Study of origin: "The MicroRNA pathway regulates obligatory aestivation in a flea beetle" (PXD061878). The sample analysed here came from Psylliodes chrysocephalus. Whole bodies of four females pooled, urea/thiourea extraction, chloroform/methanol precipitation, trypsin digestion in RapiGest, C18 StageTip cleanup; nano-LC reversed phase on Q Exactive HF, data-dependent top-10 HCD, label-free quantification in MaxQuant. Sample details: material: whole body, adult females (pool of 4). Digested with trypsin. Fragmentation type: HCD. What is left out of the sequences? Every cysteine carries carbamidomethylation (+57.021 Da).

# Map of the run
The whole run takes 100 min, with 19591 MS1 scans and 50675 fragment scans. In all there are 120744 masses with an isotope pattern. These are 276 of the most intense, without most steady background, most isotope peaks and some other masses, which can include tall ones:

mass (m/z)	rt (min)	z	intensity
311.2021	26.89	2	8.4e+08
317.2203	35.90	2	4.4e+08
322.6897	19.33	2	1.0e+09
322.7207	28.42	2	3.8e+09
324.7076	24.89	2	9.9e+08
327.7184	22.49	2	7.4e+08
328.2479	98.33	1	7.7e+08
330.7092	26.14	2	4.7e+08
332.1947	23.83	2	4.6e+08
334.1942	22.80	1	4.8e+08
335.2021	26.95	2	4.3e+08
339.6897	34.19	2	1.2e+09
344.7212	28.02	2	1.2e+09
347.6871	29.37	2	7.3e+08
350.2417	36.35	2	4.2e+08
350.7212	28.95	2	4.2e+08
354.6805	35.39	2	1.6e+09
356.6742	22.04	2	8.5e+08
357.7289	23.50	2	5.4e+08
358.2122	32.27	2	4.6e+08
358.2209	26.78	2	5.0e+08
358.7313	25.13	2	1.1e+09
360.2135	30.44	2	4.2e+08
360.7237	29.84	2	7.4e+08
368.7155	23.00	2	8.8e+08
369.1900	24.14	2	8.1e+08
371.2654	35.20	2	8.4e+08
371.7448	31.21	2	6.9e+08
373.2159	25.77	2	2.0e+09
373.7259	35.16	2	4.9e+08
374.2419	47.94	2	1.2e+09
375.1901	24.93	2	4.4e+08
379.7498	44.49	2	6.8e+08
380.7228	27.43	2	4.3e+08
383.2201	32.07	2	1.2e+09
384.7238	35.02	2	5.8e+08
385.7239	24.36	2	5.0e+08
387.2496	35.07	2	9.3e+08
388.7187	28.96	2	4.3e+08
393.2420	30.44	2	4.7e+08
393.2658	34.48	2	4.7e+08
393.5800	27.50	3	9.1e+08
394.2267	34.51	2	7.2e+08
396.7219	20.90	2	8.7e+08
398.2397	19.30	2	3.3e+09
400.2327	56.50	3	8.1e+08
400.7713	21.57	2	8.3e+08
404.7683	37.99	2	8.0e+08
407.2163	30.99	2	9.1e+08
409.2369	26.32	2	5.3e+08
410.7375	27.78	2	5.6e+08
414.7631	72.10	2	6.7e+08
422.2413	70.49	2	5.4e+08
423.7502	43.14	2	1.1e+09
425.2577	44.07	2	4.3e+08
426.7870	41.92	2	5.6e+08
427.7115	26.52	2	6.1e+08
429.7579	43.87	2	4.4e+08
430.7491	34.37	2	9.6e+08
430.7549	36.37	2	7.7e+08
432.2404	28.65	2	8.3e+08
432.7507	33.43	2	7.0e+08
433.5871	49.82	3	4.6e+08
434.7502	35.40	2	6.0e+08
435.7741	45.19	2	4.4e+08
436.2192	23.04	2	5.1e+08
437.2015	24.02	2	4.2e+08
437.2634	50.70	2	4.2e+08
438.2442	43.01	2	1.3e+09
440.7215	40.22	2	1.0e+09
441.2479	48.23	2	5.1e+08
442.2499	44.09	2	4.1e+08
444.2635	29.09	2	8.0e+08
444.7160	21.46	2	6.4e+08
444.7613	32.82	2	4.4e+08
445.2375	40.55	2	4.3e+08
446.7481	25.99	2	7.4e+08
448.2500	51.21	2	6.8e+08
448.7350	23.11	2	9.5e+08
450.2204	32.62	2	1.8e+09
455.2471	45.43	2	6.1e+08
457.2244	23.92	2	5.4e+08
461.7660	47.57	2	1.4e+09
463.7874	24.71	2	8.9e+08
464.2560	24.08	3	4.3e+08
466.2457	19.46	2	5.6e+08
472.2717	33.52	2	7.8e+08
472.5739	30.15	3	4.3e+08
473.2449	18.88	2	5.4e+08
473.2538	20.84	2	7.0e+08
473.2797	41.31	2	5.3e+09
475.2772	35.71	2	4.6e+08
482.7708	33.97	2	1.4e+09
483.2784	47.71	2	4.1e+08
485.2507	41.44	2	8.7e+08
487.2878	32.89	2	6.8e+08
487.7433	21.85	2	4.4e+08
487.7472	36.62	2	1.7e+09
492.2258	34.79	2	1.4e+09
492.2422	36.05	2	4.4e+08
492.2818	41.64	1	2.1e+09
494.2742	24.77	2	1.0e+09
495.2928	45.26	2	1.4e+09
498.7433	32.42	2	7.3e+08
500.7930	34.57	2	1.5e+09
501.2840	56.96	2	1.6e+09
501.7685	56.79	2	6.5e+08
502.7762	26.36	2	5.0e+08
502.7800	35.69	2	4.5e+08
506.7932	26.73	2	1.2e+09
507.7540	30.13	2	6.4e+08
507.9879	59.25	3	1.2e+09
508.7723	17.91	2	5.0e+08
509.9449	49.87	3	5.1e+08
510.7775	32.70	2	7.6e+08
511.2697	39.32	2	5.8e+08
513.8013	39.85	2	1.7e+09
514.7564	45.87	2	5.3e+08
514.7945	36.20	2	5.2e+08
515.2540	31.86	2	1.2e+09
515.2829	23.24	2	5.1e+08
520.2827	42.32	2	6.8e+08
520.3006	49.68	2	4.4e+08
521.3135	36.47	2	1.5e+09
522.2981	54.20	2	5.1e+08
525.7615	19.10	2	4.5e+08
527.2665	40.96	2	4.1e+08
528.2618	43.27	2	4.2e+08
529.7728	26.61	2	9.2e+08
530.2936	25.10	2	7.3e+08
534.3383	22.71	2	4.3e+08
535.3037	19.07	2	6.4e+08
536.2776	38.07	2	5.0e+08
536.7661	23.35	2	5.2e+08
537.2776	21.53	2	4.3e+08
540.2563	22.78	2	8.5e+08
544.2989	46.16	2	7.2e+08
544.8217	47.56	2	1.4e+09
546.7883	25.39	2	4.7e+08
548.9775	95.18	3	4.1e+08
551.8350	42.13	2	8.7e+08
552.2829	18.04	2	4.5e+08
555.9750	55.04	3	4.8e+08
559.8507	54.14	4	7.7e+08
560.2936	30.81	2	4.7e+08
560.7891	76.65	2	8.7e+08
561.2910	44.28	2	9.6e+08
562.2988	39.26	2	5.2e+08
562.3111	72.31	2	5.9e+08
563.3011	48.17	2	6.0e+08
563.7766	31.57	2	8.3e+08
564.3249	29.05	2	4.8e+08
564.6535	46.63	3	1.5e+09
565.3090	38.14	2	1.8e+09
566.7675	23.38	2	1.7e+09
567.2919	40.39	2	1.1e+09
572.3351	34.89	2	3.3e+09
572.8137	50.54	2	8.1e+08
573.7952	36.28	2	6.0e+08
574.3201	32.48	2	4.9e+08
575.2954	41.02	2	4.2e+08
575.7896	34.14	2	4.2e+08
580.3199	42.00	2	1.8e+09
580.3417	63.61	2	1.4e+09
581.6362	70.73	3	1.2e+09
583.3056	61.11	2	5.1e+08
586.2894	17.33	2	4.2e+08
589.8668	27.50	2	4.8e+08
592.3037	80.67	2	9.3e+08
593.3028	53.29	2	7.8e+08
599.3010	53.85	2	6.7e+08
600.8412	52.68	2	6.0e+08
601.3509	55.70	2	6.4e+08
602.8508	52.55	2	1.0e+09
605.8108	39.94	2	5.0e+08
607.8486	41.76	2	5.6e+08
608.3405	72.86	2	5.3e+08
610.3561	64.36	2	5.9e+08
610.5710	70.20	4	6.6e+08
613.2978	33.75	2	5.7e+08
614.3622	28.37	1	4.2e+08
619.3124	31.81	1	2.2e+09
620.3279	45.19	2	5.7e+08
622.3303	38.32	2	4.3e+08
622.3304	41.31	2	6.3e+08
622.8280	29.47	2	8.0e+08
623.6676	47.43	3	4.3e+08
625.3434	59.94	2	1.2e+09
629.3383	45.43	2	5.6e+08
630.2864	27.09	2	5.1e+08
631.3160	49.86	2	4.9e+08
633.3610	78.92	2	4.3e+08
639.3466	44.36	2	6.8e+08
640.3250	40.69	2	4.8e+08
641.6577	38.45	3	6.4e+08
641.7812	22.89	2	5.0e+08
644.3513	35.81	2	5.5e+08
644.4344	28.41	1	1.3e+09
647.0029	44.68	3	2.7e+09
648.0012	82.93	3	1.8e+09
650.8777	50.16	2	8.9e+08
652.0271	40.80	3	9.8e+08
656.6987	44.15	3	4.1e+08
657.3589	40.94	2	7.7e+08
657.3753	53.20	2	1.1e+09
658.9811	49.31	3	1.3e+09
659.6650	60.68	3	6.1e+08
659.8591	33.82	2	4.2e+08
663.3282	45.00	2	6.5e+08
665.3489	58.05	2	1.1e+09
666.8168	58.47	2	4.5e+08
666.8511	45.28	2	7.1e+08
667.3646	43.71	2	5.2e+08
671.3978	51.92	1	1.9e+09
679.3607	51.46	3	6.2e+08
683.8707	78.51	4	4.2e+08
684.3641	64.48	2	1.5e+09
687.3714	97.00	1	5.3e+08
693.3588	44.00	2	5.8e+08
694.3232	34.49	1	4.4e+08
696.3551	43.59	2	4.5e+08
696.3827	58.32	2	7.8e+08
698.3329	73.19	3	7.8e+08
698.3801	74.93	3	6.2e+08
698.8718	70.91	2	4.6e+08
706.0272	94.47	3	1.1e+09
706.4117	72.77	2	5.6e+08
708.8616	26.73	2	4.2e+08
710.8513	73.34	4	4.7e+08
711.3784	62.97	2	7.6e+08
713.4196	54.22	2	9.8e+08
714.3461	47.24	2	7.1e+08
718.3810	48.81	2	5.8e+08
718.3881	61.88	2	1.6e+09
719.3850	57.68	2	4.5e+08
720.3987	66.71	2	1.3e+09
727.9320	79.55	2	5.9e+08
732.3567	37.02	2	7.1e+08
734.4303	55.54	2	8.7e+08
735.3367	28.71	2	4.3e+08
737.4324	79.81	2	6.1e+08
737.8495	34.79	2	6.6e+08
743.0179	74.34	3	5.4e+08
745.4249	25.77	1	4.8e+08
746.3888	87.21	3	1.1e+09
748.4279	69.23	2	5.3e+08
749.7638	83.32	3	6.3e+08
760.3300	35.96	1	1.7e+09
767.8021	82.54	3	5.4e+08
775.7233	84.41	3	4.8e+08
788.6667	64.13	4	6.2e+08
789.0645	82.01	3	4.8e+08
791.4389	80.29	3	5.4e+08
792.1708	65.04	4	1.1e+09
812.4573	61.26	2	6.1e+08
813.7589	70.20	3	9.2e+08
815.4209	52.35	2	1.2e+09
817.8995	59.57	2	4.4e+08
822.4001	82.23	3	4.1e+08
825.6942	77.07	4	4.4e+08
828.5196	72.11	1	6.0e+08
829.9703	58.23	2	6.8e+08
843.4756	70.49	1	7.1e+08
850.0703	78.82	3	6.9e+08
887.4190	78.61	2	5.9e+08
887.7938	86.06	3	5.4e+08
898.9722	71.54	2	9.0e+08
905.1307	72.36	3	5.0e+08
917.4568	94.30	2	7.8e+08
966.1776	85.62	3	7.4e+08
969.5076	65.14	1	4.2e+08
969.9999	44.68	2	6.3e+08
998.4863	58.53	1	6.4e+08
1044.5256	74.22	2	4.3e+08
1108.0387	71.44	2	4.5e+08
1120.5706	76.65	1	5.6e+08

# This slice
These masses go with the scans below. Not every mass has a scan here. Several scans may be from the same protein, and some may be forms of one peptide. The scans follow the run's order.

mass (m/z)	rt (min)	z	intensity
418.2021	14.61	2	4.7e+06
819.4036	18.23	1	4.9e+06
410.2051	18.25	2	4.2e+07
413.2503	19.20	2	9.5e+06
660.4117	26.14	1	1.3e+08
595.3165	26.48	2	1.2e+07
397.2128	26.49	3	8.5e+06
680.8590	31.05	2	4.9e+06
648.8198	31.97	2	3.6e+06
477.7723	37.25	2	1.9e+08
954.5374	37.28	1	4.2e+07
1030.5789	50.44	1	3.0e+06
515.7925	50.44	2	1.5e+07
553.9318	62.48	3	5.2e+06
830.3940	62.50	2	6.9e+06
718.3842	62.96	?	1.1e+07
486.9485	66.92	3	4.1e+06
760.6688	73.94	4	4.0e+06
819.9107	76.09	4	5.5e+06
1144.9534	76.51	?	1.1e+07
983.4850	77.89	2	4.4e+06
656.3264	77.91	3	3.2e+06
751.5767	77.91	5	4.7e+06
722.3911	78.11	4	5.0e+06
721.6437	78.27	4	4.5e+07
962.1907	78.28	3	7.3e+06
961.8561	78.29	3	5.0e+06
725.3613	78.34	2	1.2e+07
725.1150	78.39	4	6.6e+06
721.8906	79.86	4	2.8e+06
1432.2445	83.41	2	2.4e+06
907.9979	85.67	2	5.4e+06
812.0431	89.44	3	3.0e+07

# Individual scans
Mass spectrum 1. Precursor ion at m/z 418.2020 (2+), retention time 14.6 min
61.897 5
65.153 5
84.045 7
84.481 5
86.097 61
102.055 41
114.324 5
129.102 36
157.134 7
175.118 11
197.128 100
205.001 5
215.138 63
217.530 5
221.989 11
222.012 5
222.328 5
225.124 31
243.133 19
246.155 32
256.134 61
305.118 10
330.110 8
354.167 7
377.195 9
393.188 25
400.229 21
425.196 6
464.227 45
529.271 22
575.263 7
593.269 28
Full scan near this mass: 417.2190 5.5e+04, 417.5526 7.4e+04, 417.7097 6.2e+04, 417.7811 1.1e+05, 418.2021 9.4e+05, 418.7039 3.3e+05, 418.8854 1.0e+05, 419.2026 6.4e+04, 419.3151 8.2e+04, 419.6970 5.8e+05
Peak assignments: 175.118 = y(1), 246.155 = y(2), 393.188 = y(3), 464.227 = y(4), 593.269 = y(5), 243.133 = b(2), 400.229 = y(4)-CH4SO, 529.271 = y(5)-CH4SO, 575.263 = y(5)-H2O, 225.124 = b(2)-H2O, 354.167 = b(3)-H2O, 425.196 = b(4)-H2O, 102.055 = a(1), 215.138 = a(2), 84.045 = imm(E-H2O), 86.097 = imm(L/I)
Call: ELEAM(ox)AR [95%]

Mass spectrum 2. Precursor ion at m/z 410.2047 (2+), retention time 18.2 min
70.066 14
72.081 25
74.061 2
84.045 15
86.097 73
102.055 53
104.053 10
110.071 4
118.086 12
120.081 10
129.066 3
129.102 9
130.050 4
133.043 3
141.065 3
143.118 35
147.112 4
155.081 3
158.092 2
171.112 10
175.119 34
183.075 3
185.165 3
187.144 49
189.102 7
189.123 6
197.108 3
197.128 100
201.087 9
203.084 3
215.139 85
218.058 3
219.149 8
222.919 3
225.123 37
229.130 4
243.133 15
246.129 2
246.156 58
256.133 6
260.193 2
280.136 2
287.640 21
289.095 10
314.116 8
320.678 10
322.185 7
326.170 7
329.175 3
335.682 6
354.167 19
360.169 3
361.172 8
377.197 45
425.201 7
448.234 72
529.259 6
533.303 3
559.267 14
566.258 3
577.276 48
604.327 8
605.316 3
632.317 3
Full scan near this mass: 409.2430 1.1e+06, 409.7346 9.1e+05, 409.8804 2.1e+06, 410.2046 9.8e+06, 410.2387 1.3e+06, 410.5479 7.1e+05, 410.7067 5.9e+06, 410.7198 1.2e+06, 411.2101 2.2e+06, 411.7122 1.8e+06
Compared with scan 1, this peptide measures about 15.99 Da lighter. The peaks in common include scan 1's b(2), y(1) and y(2). Shifted by that mass: that scan's y(3) to 377.197, y(4) to 448.234, y(5) to 577.276.
Peak assignments: 175.119 = y(1), 246.156 = y(2), 377.197 = y(3), 448.234 = y(4), 577.276 = y(5), 243.133 = b(2), 158.092 = y(1)-NH3, 229.130 = y(2)-NH3, 360.169 = y(3)-NH3, 559.267 = y(5)-H2O, 280.136 = y(5)-H2O++, 225.123 = b(2)-H2O, 354.167 = b(3)-H2O, 425.201 = b(4)-H2O, 102.055 = a(1), 215.139 = a(2), 183.075 = int(EA-H2O), 201.087 = int(EA), 203.084 = int(AM), 84.045 = imm(E-H2O), 86.097 = imm(L/I), 104.053 = imm(M)
Call: ELEAMAR [95%]

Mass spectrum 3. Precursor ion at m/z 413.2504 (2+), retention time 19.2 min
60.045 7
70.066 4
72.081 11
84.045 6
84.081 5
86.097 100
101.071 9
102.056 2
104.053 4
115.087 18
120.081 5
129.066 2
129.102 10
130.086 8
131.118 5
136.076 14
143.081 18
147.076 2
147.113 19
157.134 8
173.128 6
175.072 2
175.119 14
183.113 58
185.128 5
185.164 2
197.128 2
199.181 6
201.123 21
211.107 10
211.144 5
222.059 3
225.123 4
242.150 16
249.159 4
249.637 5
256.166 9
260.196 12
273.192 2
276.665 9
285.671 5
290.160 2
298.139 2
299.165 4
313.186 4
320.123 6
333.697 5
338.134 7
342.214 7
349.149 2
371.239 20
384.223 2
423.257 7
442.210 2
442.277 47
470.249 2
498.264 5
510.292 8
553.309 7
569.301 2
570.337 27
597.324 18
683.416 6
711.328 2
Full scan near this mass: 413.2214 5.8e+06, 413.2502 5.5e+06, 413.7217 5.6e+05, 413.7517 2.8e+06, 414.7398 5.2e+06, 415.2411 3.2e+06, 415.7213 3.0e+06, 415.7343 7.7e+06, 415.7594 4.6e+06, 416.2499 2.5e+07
Peak assignments: 175.119 = y(1), 371.239 = y(3), 442.277 = y(4), 570.337 = y(5), 285.671 = y(5)++, 683.416 = y(6), 342.214 = y(6)++, 143.081 = b(2), 256.166 = b(3), 384.223 = b(4), 553.309 = y(5)-NH3, 333.697 = y(6)-NH3++, 115.087 = a(2), 157.134 = int(AL-CO), 185.128 = int(AL), 197.128 = int(PV), 242.150 = int(LQ), 313.186 = int(ALQ), 70.066 = imm(P), 72.081 = imm(V), 84.045 = imm(Q-NH3), 86.097 = imm(L/I), 101.071 = imm(Q)
Call: AALQAPVR [95%]

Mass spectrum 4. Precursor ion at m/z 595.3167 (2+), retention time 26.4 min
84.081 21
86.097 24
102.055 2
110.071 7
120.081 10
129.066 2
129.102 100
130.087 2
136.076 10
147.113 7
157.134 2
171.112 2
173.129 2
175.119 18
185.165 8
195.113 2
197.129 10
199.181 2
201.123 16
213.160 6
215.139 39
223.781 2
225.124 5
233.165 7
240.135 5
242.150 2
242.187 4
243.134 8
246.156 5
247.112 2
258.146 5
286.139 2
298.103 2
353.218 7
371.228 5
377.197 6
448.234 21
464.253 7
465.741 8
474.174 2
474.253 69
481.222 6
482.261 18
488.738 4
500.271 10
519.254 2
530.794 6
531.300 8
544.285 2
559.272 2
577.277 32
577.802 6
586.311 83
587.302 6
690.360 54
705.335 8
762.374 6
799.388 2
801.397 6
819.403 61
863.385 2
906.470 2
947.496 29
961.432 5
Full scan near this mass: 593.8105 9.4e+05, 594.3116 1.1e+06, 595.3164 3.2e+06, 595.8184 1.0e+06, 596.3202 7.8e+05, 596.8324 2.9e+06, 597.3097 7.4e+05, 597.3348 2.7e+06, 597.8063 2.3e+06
Relative to scan 2, this peptide measures about 370.22 Da heavier. The peaks in common include scan 2's b(2), y(1), y(2), y(3), y(4) and y(5).
Peak assignments: 175.119 = y(1), 246.156 = y(2), 377.197 = y(3), 448.234 = y(4), 577.277 = y(5), 690.360 = y(6), 819.403 = y(7), 947.496 = y(8), 474.253 = y(8)++, 530.794 = y(9)++, 243.134 = b(2), 371.228 = b(3), 500.271 = b(4), 801.397 = y(7)-H2O, 465.741 = y(8)-NH3++, 225.124 = b(2)-H2O, 353.218 = b(3)-H2O, 482.261 = b(4)-H2O, 102.055 = a(1), 215.139 = a(2), 586.311 = prec-H2O++, 240.135 = int(KE-H2O), 242.187 = int(IK), 258.146 = int(KE), 84.081 = imm(K-NH3), 86.097 = imm(L/I), 531.300 = y(9)++ isotope
Call: EIKELEAMAR [99%]

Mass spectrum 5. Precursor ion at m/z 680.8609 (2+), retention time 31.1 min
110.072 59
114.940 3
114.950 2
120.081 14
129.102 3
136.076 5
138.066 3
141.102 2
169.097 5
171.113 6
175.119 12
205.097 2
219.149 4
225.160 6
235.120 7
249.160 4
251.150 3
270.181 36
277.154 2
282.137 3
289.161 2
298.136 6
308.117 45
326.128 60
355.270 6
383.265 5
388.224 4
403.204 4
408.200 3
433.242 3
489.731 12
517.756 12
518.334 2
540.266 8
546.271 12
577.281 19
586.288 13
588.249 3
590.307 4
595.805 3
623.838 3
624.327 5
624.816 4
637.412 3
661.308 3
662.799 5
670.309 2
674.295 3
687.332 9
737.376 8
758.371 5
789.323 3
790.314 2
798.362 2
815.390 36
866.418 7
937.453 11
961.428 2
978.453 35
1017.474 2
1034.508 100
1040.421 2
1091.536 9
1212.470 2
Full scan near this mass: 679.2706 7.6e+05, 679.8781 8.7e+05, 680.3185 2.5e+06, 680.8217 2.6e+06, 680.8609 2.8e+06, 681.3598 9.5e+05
Peak assignments: 175.119 = y(1), 289.161 = y(2), 403.204 = y(3), 540.266 = y(4), 687.332 = y(5), 758.371 = y(6), 815.390 = y(7), 408.200 = y(7)++, 978.453 = y(8), 489.731 = y(8)++, 1091.536 = y(9), 546.271 = y(9)++, 595.805 = y(10)++, 171.113 = b(2), 270.181 = b(3), 383.265 = b(4), 670.309 = y(5)-NH3, 798.362 = y(7)-NH3, 961.428 = y(8)-NH3, 355.270 = a(4), 249.160 = int(LY-CO), 277.154 = int(LY), 433.242 = int(GVLY), 110.072 = imm(H), 120.081 = imm(F), 136.076 = imm(Y)
Call: LGVLYGAFHNNR [99%]

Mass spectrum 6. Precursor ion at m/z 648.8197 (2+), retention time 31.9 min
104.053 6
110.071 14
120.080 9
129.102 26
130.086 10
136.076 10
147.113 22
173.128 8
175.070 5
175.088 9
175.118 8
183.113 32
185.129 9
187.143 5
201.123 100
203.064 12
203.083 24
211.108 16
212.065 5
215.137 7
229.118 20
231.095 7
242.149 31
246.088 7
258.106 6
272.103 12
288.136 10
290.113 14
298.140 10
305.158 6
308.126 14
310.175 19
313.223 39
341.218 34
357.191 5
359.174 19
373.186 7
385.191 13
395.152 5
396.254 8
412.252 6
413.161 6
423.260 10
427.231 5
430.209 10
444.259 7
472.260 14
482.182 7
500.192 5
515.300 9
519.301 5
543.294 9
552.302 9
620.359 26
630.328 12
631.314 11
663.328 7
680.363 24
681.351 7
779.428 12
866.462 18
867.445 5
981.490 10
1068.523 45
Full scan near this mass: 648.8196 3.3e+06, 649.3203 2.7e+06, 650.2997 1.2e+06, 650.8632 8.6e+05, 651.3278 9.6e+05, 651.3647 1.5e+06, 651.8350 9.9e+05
Peak assignments: 147.113 = y(1), 310.175 = y(2), 423.260 = y(3), 552.302 = y(4), 680.363 = y(5), 779.428 = y(6), 866.462 = y(7), 981.490 = y(8), 1068.523 = y(9), 229.118 = b(2), 129.102 = y(1)-H2O, 130.086 = y(1)-NH3, 663.328 = y(5)-NH3, 211.108 = b(2)-H2O, 298.140 = b(3)-H2O, 201.123 = a(2), 136.076 = imm(Y)
Call: EVSDSVQELYK [99%]

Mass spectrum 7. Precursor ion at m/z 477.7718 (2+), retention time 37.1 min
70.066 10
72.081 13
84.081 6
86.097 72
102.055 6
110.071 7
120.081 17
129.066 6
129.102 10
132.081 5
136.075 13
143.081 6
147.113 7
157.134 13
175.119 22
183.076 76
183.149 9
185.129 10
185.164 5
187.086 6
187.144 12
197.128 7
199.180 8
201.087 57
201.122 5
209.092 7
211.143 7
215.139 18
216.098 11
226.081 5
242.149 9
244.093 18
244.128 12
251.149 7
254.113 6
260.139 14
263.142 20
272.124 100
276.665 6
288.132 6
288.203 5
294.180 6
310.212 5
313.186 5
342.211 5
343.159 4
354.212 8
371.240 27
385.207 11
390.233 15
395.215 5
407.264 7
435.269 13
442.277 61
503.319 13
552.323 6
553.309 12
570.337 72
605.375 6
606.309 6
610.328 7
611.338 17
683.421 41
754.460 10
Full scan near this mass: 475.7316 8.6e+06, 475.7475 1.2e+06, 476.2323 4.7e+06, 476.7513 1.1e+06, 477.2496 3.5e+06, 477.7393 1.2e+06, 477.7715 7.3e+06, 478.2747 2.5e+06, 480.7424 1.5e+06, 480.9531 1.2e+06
Against scan 3, the neutral mass is about 129.04 Da heavier. Shared peaks include scan 3's y(1), y(3), y(4), y(5), y(6) and y(6)++. Shifted by that mass: that scan's b(2) to 272.124 (b(3) here), b(3) to 385.207 (b(4) here).
Peak assignments: 175.119 = y(1), 371.240 = y(3), 442.277 = y(4), 570.337 = y(5), 683.421 = y(6), 342.211 = y(6)++, 754.460 = y(7), 201.087 = b(2), 272.124 = b(3), 385.207 = b(4), 354.212 = y(3)-NH3, 553.309 = y(5)-NH3, 183.076 = b(2)-H2O, 254.113 = b(3)-H2O, 102.055 = a(1), 244.128 = a(3), 143.081 = int(AA), 157.134 = int(AL-CO), 185.129 = int(AL), 197.128 = int(PV), 242.149 = int(LQ), 313.186 = int(ALQ), 70.066 = imm(P), 72.081 = imm(V), 86.097 = imm(L/I)
Call: (ac)-SAALQAPVR [99%]

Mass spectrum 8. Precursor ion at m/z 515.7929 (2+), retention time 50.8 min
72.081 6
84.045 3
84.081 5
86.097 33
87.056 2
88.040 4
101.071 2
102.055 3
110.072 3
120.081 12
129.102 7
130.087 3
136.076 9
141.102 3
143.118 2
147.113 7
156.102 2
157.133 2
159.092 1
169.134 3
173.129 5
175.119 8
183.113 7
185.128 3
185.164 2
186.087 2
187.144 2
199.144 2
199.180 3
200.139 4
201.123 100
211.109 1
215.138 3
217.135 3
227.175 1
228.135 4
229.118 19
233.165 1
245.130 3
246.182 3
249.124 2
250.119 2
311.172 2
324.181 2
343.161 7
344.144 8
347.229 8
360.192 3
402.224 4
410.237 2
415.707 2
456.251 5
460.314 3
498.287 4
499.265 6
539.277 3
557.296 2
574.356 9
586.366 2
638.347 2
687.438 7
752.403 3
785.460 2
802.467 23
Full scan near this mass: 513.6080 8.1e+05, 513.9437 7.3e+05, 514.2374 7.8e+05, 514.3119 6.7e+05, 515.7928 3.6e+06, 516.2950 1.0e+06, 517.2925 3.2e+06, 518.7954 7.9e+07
Peak assignments: 147.113 = y(1), 246.182 = y(2), 347.229 = y(3), 460.314 = y(4), 574.356 = y(5), 687.438 = y(6), 802.467 = y(7), 229.118 = b(2), 344.144 = b(3), 129.102 = y(1)-H2O, 130.087 = y(1)-NH3, 211.109 = b(2)-H2O, 88.040 = a(1), 201.123 = a(2), 187.144 = int(IT-CO), 200.139 = int(IN-CO), 215.138 = int(IT), 228.135 = int(IN), 343.161 = int(DIN), 72.081 = imm(V), 84.081 = imm(K-NH3), 86.097 = imm(L/I), 87.056 = imm(N)
Call: DLDINITVK [99%]

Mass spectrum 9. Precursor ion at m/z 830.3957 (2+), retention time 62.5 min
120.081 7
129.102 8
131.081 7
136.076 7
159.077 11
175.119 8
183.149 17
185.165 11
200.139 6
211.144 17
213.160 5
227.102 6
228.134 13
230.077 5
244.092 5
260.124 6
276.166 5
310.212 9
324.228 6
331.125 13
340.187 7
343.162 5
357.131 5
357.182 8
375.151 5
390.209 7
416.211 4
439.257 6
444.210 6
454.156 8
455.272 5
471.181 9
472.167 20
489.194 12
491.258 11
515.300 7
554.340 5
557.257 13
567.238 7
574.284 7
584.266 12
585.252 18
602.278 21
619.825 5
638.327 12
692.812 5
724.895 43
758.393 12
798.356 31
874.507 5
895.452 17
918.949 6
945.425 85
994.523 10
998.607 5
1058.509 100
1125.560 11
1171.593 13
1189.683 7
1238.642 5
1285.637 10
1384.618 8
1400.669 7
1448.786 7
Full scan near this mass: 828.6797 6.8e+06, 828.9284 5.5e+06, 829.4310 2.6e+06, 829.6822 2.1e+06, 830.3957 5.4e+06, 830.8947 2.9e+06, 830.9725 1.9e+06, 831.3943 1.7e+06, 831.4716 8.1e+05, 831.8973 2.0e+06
Peak assignments: 175.119 = y(1), 276.166 = y(2), 390.209 = y(3), 491.258 = y(4), 638.327 = y(5), 798.356 = y(6), 945.425 = y(7), 1058.509 = y(8), 1171.593 = y(9), 1285.637 = y(10), 1400.669 = y(11), 159.077 = b(2), 260.124 = b(3), 375.151 = b(4), 489.194 = b(5), 602.278 = b(6), 1384.618 = b(12), 471.181 = b(5)-H2O, 472.167 = b(5)-NH3, 584.266 = b(6)-H2O, 585.252 = b(6)-NH3, 131.081 = a(2), 574.284 = a(6), 200.139 = int(NI-CO), 228.134 = int(NI), 230.077 = int(DN), 331.125 = int(TDN), 343.162 = int(DNI), 444.210 = int(TDNI), 120.081 = imm(F)
Call: SATDNIIFCFTNTR [99%]
Probably co-isolated: VLPLLMVHGWPGSVR/2 at m/z 830.97, with 213.160 = b(2), 310.212 = b(3), 758.393 = y(7), 895.452 = y(8), 994.523 = y(9), 1125.560 = y(10), 1238.642 = y(11), 1448.786 = y(13)

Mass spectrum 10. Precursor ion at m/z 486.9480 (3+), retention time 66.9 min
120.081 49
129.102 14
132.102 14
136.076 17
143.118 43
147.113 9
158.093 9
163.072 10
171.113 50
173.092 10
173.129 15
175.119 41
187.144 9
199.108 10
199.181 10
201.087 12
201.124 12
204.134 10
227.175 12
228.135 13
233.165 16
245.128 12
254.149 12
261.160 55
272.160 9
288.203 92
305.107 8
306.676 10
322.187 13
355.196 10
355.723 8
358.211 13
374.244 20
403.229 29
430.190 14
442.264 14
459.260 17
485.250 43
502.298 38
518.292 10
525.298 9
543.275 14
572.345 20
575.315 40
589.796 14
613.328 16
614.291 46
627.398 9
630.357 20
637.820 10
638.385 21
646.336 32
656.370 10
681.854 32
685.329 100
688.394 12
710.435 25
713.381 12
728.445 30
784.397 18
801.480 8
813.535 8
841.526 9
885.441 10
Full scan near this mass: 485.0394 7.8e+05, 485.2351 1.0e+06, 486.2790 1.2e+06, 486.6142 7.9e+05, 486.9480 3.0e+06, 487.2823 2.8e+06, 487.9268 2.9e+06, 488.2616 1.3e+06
Peak assignments: 147.113 = y(1), 204.134 = y(2), 518.292 = y(6), 575.315 = y(7), 688.394 = y(8), 801.480 = y(9), 430.190 = b(4), 543.275 = b(5), 656.370 = b(6), 129.102 = y(1)-H2O
Call: SDINILLLGGTGVGK as its M+2 isotope [85%]

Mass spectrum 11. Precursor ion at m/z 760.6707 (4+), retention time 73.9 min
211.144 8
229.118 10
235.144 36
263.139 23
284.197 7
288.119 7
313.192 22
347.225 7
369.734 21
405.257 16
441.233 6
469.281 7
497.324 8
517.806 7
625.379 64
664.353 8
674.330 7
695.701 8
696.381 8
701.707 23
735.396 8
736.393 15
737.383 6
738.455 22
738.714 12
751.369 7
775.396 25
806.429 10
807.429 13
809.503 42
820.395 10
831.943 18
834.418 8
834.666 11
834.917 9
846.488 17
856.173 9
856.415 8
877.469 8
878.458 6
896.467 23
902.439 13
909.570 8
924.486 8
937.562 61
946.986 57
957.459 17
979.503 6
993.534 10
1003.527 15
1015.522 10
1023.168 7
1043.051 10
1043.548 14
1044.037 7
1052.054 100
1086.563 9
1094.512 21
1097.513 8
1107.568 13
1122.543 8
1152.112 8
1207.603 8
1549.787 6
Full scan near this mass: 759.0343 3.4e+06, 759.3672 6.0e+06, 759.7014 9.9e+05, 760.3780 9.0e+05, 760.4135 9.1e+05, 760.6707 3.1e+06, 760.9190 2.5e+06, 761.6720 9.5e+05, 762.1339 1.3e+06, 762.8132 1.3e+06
Peak assignments: 820.395 = y(7), 957.459 = y(8), 1094.512 = y(9), 1207.603 = y(10), 1549.787 = y(13), 775.396 = y(13)++, 831.943 = y(14)++, 896.467 = y(15)++, 946.986 = y(16)++, 1003.527 = y(17)++, 1052.054 = y(18)++, 701.707 = y(18)+++, 497.324 = b(4), 625.379 = b(5), 313.192 = b(5)++, 738.455 = b(6), 369.734 = b(6)++, 809.503 = b(7), 405.257 = b(7)++, 937.562 = b(8), 469.281 = b(8)++, 517.806 = b(9)++, 1043.051 = y(18)-H2O++, 1043.548 = y(18)-NH3++, 1107.568 = y(19)-NH3++, 211.144 = int(PL), 441.233 = int(PLTE)
Call: RIINQLAQPLTEITQLIHHNMSALER [99%]

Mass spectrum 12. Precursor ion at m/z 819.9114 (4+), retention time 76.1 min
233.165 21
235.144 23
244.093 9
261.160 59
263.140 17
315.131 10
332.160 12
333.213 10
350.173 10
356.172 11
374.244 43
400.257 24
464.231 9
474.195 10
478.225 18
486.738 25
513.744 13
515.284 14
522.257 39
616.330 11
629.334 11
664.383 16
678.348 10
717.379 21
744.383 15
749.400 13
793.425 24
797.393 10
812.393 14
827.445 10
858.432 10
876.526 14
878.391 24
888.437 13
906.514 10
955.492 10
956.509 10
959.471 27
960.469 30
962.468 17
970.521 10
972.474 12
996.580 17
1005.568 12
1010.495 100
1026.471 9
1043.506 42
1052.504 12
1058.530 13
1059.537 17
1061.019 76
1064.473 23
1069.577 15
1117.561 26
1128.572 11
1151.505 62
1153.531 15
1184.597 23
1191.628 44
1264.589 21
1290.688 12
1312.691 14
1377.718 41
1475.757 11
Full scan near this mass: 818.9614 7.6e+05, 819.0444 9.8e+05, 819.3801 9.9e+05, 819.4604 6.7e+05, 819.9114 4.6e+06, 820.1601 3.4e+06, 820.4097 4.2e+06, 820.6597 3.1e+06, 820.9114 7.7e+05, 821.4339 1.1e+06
Peak assignments: 664.383 = y(5), 793.425 = y(6), 906.514 = y(7), 1069.577 = y(8), 1184.597 = y(9), 1312.691 = y(10), 1475.757 = y(11), 888.437 = y(14)++, 1010.495 = y(16)++, 1061.019 = y(17)++, 1117.561 = y(18)++, 356.172 = b(3), 616.330 = b(5), 744.383 = b(6), 858.432 = b(7), 972.474 = b(8), 486.738 = b(8)++, 1043.506 = b(9), 522.257 = b(9)++, 1052.504 = y(17)-NH3++, 478.225 = b(8)-NH3++, 1026.471 = b(9)-NH3, 513.744 = b(9)-NH3++, 233.165 = int(FL-CO), 261.160 = int(FL)
Call: FAHFLQNNAITPFNDAYKDYIEYLVNR [99%]
Probably co-isolated: YVSVGEEGFLDLLAK/2 at m/z 820.43, with 263.140 = b(2), 350.173 = b(3), 876.526 = y(8), 1005.568 = y(9), 1191.628 = y(11)

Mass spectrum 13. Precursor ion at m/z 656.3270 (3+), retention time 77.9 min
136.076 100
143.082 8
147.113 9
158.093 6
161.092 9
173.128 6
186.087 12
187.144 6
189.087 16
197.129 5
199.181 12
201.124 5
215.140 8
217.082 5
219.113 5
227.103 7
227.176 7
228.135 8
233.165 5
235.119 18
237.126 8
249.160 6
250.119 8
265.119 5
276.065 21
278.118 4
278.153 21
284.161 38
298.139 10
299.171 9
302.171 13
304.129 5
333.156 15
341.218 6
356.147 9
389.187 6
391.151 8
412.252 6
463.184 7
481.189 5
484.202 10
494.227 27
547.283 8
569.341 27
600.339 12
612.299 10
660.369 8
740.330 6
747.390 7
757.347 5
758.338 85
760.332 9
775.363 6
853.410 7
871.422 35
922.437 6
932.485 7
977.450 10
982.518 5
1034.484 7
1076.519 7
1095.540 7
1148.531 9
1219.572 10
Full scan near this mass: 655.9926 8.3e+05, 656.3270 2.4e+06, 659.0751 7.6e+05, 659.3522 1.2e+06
Peak assignments: 147.113 = y(1), 278.153 = y(2), 494.227 = y(4), 758.338 = y(6), 871.422 = y(7), 1034.484 = y(8), 1148.531 = y(9), 1219.572 = y(10), 189.087 = b(2), 302.171 = b(3), 600.339 = b(6), 932.485 = b(9), 1095.540 = b(10), 389.187 = y(3)-H2O, 740.330 = y(6)-H2O, 853.410 = y(7)-H2O, 284.161 = b(3)-H2O, 161.092 = a(2), 158.093 = int(NA-CO), 186.087 = int(NA), 187.144 = int(TL-CO), 197.129 = int(TL-H2O), 199.181 = int(LI-CO), 215.140 = int(TL), 217.082 = int(SE), 219.113 = int(AF), 227.176 = int(LI), 228.135 = int(IN), 265.119 = int(TY), 299.171 = int(INA), 333.156 = int(NAF), 341.218 = int(LIN), 412.252 = int(LINA), 481.189 = int(TYSE), 136.076 = imm(Y)
Call: STLINAFANYLTYSEMK as its M+1 isotope [99%]

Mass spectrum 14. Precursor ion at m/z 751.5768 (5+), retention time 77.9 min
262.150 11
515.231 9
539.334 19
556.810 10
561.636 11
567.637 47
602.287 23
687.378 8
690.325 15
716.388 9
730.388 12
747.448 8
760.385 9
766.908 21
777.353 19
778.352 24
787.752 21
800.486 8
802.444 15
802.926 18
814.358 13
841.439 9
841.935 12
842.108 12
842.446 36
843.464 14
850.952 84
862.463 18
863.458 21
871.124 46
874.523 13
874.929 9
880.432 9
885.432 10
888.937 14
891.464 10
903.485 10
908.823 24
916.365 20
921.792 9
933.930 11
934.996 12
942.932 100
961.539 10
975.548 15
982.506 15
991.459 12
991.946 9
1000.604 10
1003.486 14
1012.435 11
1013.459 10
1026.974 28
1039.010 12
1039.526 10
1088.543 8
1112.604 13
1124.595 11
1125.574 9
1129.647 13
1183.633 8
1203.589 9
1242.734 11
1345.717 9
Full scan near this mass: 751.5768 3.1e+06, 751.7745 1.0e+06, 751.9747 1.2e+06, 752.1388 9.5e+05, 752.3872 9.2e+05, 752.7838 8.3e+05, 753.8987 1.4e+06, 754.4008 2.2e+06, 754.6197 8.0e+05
Peak assignments: 262.150 = y(2), 602.287 = y(5), 730.388 = y(6), 843.464 = y(7), 982.506 = y(16)++, 1124.595 = y(19)++, 787.752 = y(20)+++, 842.108 = y(21)+++, 871.124 = y(22)+++, 908.823 = y(23)+++, 916.365 = b(8), 1012.435 = b(9)-NH3, 842.446 = y(21)+++ isotope
Call: QDDINSENILSYIGNLHELHAICFLLKPNESR as its M+1 isotope [40%]; else QDDINSENILSYIGN(deam)LHELHAICFLLKPNESR [25%]; else QDDIN(deam)SENILSYIGNLHELHAICFLLKPNESR [10%]; else QDDINSEN(deam)ILSYIGNLHELHAICFLLKPNESR [10%]
A deamidated peptide is hard to tell from a heavier isotope of the unmodified one.

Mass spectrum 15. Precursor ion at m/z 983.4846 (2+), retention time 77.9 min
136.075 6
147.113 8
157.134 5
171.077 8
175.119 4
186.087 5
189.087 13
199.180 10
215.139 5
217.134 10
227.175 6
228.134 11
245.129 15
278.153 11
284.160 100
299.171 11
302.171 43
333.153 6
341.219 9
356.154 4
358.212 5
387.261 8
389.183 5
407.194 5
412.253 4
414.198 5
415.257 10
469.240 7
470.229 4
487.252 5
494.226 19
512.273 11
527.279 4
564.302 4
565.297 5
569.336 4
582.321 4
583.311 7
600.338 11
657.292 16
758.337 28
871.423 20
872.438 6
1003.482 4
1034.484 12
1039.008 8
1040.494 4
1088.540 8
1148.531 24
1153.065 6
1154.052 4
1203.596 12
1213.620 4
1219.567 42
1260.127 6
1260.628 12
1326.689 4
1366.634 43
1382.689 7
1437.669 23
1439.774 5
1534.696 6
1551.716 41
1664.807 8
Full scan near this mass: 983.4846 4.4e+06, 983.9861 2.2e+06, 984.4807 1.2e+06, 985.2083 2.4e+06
Peak assignments: 147.113 = y(1), 278.153 = y(2), 407.194 = y(3), 494.226 = y(4), 657.292 = y(5), 758.337 = y(6), 871.423 = y(7), 1034.484 = y(8), 1148.531 = y(9), 1219.567 = y(10), 1366.634 = y(11), 1437.669 = y(12), 1551.716 = y(13), 1664.807 = y(14), 189.087 = b(2), 302.171 = b(3), 415.257 = b(4), 600.338 = b(6), 389.183 = y(3)-H2O, 1534.696 = y(13)-NH3, 171.077 = b(2)-H2O, 284.160 = b(3)-H2O, 512.273 = b(5)-NH3, 582.321 = b(6)-H2O, 583.311 = b(6)-NH3, 387.261 = a(4), 186.087 = int(NA), 199.180 = int(LI-CO), 215.139 = int(TL), 227.175 = int(LI), 228.134 = int(IN), 299.171 = int(INA), 341.219 = int(LIN), 412.253 = int(LINA), 136.075 = imm(Y)
Call: STLINAFANYLTYSEMK [99%]

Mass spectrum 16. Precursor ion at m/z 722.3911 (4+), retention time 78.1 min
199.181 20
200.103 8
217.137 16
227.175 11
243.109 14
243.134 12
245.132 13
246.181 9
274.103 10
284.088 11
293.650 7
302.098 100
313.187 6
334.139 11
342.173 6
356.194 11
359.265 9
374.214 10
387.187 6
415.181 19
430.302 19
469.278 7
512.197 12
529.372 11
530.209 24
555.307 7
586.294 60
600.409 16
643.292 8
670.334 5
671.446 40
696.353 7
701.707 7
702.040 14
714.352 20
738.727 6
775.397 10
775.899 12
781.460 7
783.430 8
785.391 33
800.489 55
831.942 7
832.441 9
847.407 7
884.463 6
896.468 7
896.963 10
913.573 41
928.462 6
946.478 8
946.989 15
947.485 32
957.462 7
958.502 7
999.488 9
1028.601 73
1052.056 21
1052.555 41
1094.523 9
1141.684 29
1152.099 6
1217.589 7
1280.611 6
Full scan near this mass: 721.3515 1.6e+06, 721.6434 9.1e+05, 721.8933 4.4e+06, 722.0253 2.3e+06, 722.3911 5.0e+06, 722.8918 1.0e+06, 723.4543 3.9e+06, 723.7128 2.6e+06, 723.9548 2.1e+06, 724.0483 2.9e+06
Peak assignments: 957.462 = y(8), 1094.523 = y(9), 775.899 = y(13)++, 832.441 = y(14)++, 896.963 = y(15)++, 947.485 = y(16)++, 1052.555 = y(18)++, 702.040 = y(18)+++, 1152.099 = y(20)++, 227.175 = b(2), 469.278 = b(4), 781.460 = b(7), 199.181 = a(2)
Call: IINQLAQPLTEITQ(deam)LIHHNMSALER as its M+2 isotope [30%]; else IINQLAQ(deam)PLTEITQLIHHNMSALER as its M+2 isotope [30%]; else IINQLAQPLTEITQLIHHNMSALER as its M+3 isotope [25%]
A deamidated peptide is hard to tell from a heavier isotope of the unmodified one.

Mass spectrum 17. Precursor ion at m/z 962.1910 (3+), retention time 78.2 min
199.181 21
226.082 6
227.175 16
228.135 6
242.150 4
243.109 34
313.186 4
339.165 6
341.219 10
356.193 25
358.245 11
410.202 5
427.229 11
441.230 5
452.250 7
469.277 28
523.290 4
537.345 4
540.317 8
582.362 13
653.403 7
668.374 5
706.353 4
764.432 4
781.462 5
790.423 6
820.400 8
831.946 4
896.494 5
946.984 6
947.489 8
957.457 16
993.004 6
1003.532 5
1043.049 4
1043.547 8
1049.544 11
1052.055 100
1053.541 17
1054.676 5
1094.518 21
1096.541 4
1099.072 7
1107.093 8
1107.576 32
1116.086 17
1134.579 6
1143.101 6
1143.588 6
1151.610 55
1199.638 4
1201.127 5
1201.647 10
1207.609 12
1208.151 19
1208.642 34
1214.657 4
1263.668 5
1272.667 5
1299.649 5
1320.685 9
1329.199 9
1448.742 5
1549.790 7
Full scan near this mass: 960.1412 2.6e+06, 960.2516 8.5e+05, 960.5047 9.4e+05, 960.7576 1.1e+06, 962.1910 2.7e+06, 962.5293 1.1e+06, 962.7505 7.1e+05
Peak assignments: 706.353 = y(6), 820.400 = y(7), 957.457 = y(8), 1094.518 = y(9), 1207.609 = y(10), 1320.685 = y(11), 1448.742 = y(12), 1549.790 = y(13), 831.946 = y(14)++, 946.984 = y(16)++, 1003.532 = y(17)++, 1052.055 = y(18)++, 1116.086 = y(19)++, 1151.610 = y(20)++, 1208.151 = y(21)++, 1329.199 = y(23)++, 227.175 = b(2), 341.219 = b(3), 469.277 = b(4), 582.362 = b(5), 653.403 = b(6), 781.462 = b(7), 1043.049 = y(18)-H2O++, 1043.547 = y(18)-NH3++, 1107.093 = y(19)-H2O++, 1107.576 = y(19)-NH3++, 1143.101 = y(20)-NH3++, 1199.638 = y(21)-NH3++, 1263.668 = y(22)-NH3++, 452.250 = b(4)-NH3, 764.432 = b(7)-NH3, 199.181 = a(2), 228.135 = int(IN), 242.150 = int(QL), 243.109 = int(NQ), 313.186 = int(QLA), 356.193 = int(INQ), 427.229 = int(NQLA), 947.489 = y(16)++ isotope
Call: IINQLAQPLTEITQLIHHNMSALER as its M+1 isotope [99%]

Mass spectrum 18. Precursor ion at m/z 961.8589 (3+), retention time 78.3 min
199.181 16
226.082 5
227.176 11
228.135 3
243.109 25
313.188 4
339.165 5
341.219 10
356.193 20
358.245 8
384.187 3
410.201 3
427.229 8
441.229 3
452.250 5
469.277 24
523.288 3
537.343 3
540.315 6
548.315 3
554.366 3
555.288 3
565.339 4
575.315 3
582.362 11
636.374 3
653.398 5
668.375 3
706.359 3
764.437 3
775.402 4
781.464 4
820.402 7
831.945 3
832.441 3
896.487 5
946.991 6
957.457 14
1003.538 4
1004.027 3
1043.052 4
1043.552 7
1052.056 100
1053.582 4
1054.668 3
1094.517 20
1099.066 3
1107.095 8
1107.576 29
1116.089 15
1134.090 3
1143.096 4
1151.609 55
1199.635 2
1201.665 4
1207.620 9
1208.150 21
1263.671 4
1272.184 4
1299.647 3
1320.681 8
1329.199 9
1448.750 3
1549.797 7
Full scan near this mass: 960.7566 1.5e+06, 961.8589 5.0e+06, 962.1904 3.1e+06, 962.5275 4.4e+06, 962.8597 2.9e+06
Compared with scan 11, this peptide measures about 156.10 Da lighter. The peaks in common include that scan's y(9), y(10), y(13), y(13)++, y(14)++, y(16)++, y(17)++ and y(18)++. Moved by the same mass: scan 11's b(4) to 341.219 (b(3) here), b(5) to 469.277 (b(4) here), b(6) to 582.362 (b(5) here), b(7) to 653.398 (b(6) here), b(8) to 781.464 (b(7) here).
Peak assignments: 575.315 = y(5), 706.359 = y(6), 820.402 = y(7), 957.457 = y(8), 1094.517 = y(9), 1207.620 = y(10), 1320.681 = y(11), 1448.750 = y(12), 1549.797 = y(13), 775.402 = y(13)++, 831.945 = y(14)++, 946.991 = y(16)++, 1003.538 = y(17)++, 1052.056 = y(18)++, 1116.089 = y(19)++, 1151.609 = y(20)++, 1208.150 = y(21)++, 1272.184 = y(22)++, 1329.199 = y(23)++, 227.176 = b(2), 341.219 = b(3), 469.277 = b(4), 582.362 = b(5), 653.398 = b(6), 781.464 = b(7), 1043.052 = y(18)-H2O++, 1043.552 = y(18)-NH3++, 1107.095 = y(19)-H2O++, 1107.576 = y(19)-NH3++, 1143.096 = y(20)-NH3++, 1199.635 = y(21)-NH3++, 1263.671 = y(22)-NH3++, 452.250 = b(4)-NH3, 565.339 = b(5)-NH3, 636.374 = b(6)-NH3, 764.437 = b(7)-NH3, 199.181 = a(2), 554.366 = a(5), 228.135 = int(IN), 243.109 = int(NQ), 313.188 = int(QLA), 356.193 = int(INQ), 427.229 = int(NQLA), 832.441 = y(14)++ isotope
Call: IINQLAQPLTEITQLIHHNMSALER [99%]

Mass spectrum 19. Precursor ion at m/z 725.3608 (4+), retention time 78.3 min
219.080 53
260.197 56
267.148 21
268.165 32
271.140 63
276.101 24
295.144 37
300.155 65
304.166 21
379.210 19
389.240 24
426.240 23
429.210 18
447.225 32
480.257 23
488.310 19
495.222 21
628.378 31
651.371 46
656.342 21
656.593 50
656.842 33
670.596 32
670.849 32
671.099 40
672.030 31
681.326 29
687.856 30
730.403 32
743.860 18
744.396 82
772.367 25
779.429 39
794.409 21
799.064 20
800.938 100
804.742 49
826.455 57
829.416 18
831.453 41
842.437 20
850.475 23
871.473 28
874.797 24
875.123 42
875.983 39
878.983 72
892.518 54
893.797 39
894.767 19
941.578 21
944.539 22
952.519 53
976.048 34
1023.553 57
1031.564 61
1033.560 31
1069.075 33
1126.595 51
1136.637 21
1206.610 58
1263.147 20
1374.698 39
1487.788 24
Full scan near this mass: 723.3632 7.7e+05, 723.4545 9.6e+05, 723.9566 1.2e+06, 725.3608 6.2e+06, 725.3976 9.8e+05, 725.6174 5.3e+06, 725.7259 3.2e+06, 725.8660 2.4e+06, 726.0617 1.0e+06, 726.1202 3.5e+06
Peak assignments: 260.197 = y(2), 389.240 = y(3), 488.310 = y(4), 651.371 = y(5), 779.429 = y(6), 892.518 = y(7), 1023.553 = y(8), 1136.637 = y(9), 826.455 = y(13)++, 875.983 = y(14)++, 976.048 = y(16)++, 1033.560 = y(17)++, 1069.075 = y(18)++, 1126.595 = y(19)++, 1206.610 = y(20)++, 804.742 = y(20)+++, 1263.147 = y(21)++, 842.437 = y(21)+++, 874.797 = y(22)+++, 656.342 = y(22)++++, 893.797 = y(23)+++, 670.596 = y(23)++++, 219.080 = b(2), 276.101 = b(3), 268.165 = int(GPL), 379.210 = int(HLQ), 656.593 = y(22)++++ isotope, 656.842 = y(22)++++ 2nd isotope, 670.849 = y(23)++++ isotope, 671.099 = y(23)++++ 2nd isotope
Call: SMGPLCDADTVVHLQHLMLQYVELK as its M+1 isotope [90%]

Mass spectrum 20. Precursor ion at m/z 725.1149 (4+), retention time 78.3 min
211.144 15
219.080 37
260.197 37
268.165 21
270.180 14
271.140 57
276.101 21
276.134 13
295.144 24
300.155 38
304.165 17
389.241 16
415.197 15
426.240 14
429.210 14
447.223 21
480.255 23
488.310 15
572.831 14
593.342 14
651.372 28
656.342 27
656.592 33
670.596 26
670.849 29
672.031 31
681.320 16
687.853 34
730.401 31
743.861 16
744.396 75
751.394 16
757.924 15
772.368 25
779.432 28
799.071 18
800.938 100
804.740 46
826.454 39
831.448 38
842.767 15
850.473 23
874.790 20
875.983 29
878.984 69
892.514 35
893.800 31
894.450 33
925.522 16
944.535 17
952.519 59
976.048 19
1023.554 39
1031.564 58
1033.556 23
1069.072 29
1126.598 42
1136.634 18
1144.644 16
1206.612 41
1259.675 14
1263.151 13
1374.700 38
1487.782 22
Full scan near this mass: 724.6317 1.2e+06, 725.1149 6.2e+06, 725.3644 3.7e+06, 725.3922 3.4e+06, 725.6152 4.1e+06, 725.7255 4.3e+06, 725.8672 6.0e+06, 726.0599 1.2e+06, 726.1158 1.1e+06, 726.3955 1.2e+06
Peak assignments: 260.197 = y(2), 389.241 = y(3), 488.310 = y(4), 651.372 = y(5), 779.432 = y(6), 892.514 = y(7), 1023.554 = y(8), 1136.634 = y(9), 757.924 = y(12)++, 826.454 = y(13)++, 875.983 = y(14)++, 925.522 = y(15)++, 976.048 = y(16)++, 1033.556 = y(17)++, 1069.072 = y(18)++, 1126.598 = y(19)++, 751.394 = y(19)+++, 1206.612 = y(20)++, 804.740 = y(20)+++, 1263.151 = y(21)++, 874.790 = y(22)+++, 656.342 = y(22)++++, 893.800 = y(23)+++, 670.596 = y(23)++++, 219.080 = b(2), 276.101 = b(3), 268.165 = int(GPL), 656.592 = y(22)++++ isotope, 670.849 = y(23)++++ isotope
Call: SMGPLCDADTVVHLQHLMLQYVELK [99%]
Probably co-isolated: AAQFGVILDDISLTHLTFGR/3 at m/z 725.39, with 271.140 = b(3), 480.255 = y(4), 593.342 = y(5), 730.401 = y(6), 831.448 = y(7), 944.535 = y(8), 1031.564 = y(9), 1144.644 = y(10), 1259.675 = y(11), 1374.700 = y(12), 1487.782 = y(13)

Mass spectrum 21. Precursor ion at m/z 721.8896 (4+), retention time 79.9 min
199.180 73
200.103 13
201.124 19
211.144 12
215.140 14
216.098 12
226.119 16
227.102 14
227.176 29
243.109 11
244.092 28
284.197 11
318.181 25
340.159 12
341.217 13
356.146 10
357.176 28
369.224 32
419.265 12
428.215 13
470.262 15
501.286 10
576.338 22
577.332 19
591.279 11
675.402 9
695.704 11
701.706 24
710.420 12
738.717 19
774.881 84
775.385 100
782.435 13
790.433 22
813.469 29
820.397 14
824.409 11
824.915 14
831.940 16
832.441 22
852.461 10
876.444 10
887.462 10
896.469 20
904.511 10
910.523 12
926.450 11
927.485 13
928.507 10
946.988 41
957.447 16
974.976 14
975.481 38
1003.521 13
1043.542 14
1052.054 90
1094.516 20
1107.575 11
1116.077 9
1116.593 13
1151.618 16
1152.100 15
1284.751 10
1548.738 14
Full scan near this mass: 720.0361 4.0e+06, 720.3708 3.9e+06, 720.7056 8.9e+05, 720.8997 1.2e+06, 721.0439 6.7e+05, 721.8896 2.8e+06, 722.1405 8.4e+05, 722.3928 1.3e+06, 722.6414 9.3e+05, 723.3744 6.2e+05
Relative to scan 18, the neutral mass is about 0.97 Da heavier. Shared peaks include that scan's y(9), y(13)++, y(14)++, y(16)++, y(17)++, y(18)++, y(19)++ and y(20)++. Moved by the same mass: that scan's b(4) to 470.262, b(7) to 782.435.
Peak assignments: 820.397 = y(7), 957.447 = y(8), 1094.516 = y(9), 775.385 = y(13)++, 831.940 = y(14)++, 896.469 = y(15)++, 946.988 = y(16)++, 1003.521 = y(17)++, 1052.054 = y(18)++, 701.706 = y(18)+++, 1116.077 = y(19)++, 1151.618 = y(20)++, 227.176 = b(2), 341.217 = b(3), 470.262 = b(4), 782.435 = b(7), 887.462 = y(15)-H2O++, 1043.542 = y(18)-NH3++, 1107.575 = y(19)-NH3++, 199.180 = a(2), 200.103 = int(AQ), 211.144 = int(PL), 215.140 = int(LT), 216.098 = int(NQ(deam)-CO), 226.119 = int(QP), 244.092 = int(NQ(deam)), 357.176 = int(INQ(deam)), 428.215 = int(NQ(deam)LA), 832.441 = y(14)++ isotope
Call: IINQ(deam)LAQPLTEITQLIHHNMSALER [75%]; else IIN(deam)QLAQPLTEITQLIHHNMSALER [20%]
Localization is not certain.

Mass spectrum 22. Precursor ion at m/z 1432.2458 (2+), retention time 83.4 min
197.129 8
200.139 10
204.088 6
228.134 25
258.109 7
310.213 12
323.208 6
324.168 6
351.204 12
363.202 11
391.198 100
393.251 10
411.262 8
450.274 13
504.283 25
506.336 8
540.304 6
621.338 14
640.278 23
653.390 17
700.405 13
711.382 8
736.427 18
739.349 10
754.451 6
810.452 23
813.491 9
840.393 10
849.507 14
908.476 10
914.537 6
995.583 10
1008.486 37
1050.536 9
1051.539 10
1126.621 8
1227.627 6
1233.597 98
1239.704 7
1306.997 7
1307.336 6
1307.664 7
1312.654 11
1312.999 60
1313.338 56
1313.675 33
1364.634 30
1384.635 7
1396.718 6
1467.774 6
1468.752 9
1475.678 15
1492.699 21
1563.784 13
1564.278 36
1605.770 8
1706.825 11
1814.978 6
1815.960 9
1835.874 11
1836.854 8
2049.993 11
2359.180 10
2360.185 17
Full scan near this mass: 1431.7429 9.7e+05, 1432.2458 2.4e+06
Peak assignments: 640.278 = y(5), 739.349 = y(6), 840.393 = y(7), 1008.486 = y(9), 1233.597 = y(11), 1364.634 = y(12), 1492.699 = y(13), 1605.770 = y(14), 1706.825 = y(15), 1835.874 = y(16), 2049.993 = y(18), 2359.180 = y(21), 228.134 = b(2), 391.198 = b(3), 504.283 = b(4), 700.405 = b(6), 813.491 = b(7), 914.537 = b(8), 1475.678 = y(13)-NH3, 1239.704 = b(11)-H2O, 200.139 = a(2), 363.202 = a(3), 197.129 = int(PV), 310.213 = int(IPV), 411.262 = int(PVIT), 653.390 = int(PVITLE), 2360.185 = y(21) isotope
Call: NLYIPVITLETIQMPQPATVCTTMK as its M+1 isotope [99%]

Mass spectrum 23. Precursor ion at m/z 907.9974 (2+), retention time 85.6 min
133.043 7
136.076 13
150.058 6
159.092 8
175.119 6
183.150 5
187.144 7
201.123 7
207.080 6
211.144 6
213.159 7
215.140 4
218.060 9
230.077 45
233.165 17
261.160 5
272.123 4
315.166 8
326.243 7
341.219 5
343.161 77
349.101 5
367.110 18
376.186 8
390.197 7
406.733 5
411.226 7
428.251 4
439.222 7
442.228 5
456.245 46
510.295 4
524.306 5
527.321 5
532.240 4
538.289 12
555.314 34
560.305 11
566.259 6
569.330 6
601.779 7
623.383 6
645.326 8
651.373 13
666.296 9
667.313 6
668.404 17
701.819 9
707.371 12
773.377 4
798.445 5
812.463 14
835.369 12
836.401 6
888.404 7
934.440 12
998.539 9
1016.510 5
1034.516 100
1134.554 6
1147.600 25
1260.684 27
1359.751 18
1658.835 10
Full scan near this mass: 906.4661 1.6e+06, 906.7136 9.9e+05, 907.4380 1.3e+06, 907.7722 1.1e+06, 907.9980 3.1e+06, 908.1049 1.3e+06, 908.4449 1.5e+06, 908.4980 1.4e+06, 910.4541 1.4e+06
Peak assignments: 390.197 = y(3), 560.305 = y(5), 707.371 = y(6), 1034.516 = y(9), 1147.600 = y(10), 1260.684 = y(11), 1359.751 = y(12), 230.077 = b(2), 343.161 = b(3), 456.245 = b(4), 555.314 = b(5), 668.404 = b(6), 1016.510 = y(9)-H2O, 439.222 = b(4)-NH3, 538.289 = b(5)-NH3, 651.373 = b(6)-NH3, 315.166 = a(3), 428.251 = a(4), 527.321 = a(5), 183.150 = int(IP-CO), 211.144 = int(IP), 213.159 = int(LV), 326.243 = int(LLV), 341.219 = int(NLL), 532.240 = int(PTEFG), 645.326 = int(PTEFGI)
Call: DNLLVLIPTEFGIQDK [99%]

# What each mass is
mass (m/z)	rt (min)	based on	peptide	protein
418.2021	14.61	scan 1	ELEAM(ox)AR	ATP synthase F(0) complex subunit e, mitochondrial (A0A9P0CTY7)
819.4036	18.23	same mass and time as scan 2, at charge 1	ELEAMAR	ATP synthase F(0) complex subunit e, mitochondrial (A0A9P0CTY7)
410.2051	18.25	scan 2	ELEAMAR	ATP synthase F(0) complex subunit e, mitochondrial (A0A9P0CTY7)
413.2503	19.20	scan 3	AALQAPVR	ATP synthase F(0) complex subunit e, mitochondrial (A0A9P0CTY7)
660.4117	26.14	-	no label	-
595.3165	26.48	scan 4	EIKELEAMAR	ATP synthase F(0) complex subunit e, mitochondrial (A0A9P0CTY7)
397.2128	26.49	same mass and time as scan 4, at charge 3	EIKELEAMAR	ATP synthase F(0) complex subunit e, mitochondrial (A0A9P0CTY7)
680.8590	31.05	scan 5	LGVLYGAFHNNR	ATP synthase F(0) complex subunit e, mitochondrial (A0A9P0CTY7)
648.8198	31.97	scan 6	EVSDSVQELYK	DUF8206 domain-containing protein (A0A9P0CYN2)
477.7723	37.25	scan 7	(ac)-SAALQAPVR	ATP synthase F(0) complex subunit e, mitochondrial (A0A9P0CTY7)
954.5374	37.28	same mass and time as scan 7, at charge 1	(ac)-SAALQAPVR	ATP synthase F(0) complex subunit e, mitochondrial (A0A9P0CTY7)
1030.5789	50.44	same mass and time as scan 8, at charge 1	DLDINITVK	DUF8206 domain-containing protein (A0A9P0CYN2)
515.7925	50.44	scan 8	DLDINITVK	DUF8206 domain-containing protein (A0A9P0CYN2)
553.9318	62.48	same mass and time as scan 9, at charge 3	SATDNIIFCFTNTR	DUF8206 domain-containing protein (A0A9P0CYN2)
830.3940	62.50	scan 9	SATDNIIFCFTNTR	DUF8206 domain-containing protein (A0A9P0CYN2)
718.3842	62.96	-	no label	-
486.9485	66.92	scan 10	SDINILLLGGTGVGK as its M+2 isotope	DUF8206 domain-containing protein (A0A9P0CYN2)
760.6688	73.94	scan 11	RIINQLAQPLTEITQLIHHNMSALER	DUF8206 domain-containing protein (A0A9P0CYN2)
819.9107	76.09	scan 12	FAHFLQNNAITPFNDAYKDYIEYLVNR	DUF8206 domain-containing protein (A0A9P0CYN2)
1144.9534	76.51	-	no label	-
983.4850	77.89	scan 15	STLINAFANYLTYSEMK	DUF8206 domain-containing protein (A0A9P0CYN2)
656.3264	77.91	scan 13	STLINAFANYLTYSEMK as its M+1 isotope	DUF8206 domain-containing protein (A0A9P0CYN2)
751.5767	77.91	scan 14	QDDINSENILSYIGNLHELHAICFLLKPNESR as its M+1 isotope (uncertain)	DUF8206 domain-containing protein (A0A9P0CYN2)
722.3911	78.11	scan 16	IINQLAQPLTEITQ(deam)LIHHNMSALER as its M+2 isotope (uncertain)	DUF8206 domain-containing protein (A0A9P0CYN2)
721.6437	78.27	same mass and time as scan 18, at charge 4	IINQLAQPLTEITQLIHHNMSALER	DUF8206 domain-containing protein (A0A9P0CYN2)
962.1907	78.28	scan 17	IINQLAQPLTEITQLIHHNMSALER as its M+1 isotope	DUF8206 domain-containing protein (A0A9P0CYN2)
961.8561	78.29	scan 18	IINQLAQPLTEITQLIHHNMSALER	DUF8206 domain-containing protein (A0A9P0CYN2)
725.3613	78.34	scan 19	SMGPLCDADTVVHLQHLMLQYVELK as its M+1 isotope	DUF8206 domain-containing protein (A0A9P0CYN2)
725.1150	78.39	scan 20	SMGPLCDADTVVHLQHLMLQYVELK	DUF8206 domain-containing protein (A0A9P0CYN2)
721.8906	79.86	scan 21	IINQ(deam)LAQPLTEITQLIHHNMSALER (site uncertain)	DUF8206 domain-containing protein (A0A9P0CYN2)
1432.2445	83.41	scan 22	NLYIPVITLETIQMPQPATVCTTMK as its M+1 isotope	DUF8206 domain-containing protein (A0A9P0CYN2)
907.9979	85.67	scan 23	DNLLVLIPTEFGIQDK	DUF8206 domain-containing protein (A0A9P0CYN2)
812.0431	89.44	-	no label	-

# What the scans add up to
- Scans 1, 2, 3, 4, 5 and 7: 5 peptides of ATP synthase F(0) complex subunit e, mitochondrial (PSYICH_LOCUS9046, A0A9P0CTY7). These scans cover residues 2-10, 25-36 and 70-79 of its 79 residues.
- Scans 6, 8, 9, 10, 11, 12, 13, 14, 15, 16, 17, 18, 19, 20, 21, 22 and 23: 12 peptides of DUF8206 domain-containing protein (PSYICH_LOCUS11019, A0A9P0CYN2). These scans cover residues 29-60, 65-80, 138-169, 188-201, 307-332, 350-374, 495-521, 524-548, 571-581 and 761-769 of its 916 residues.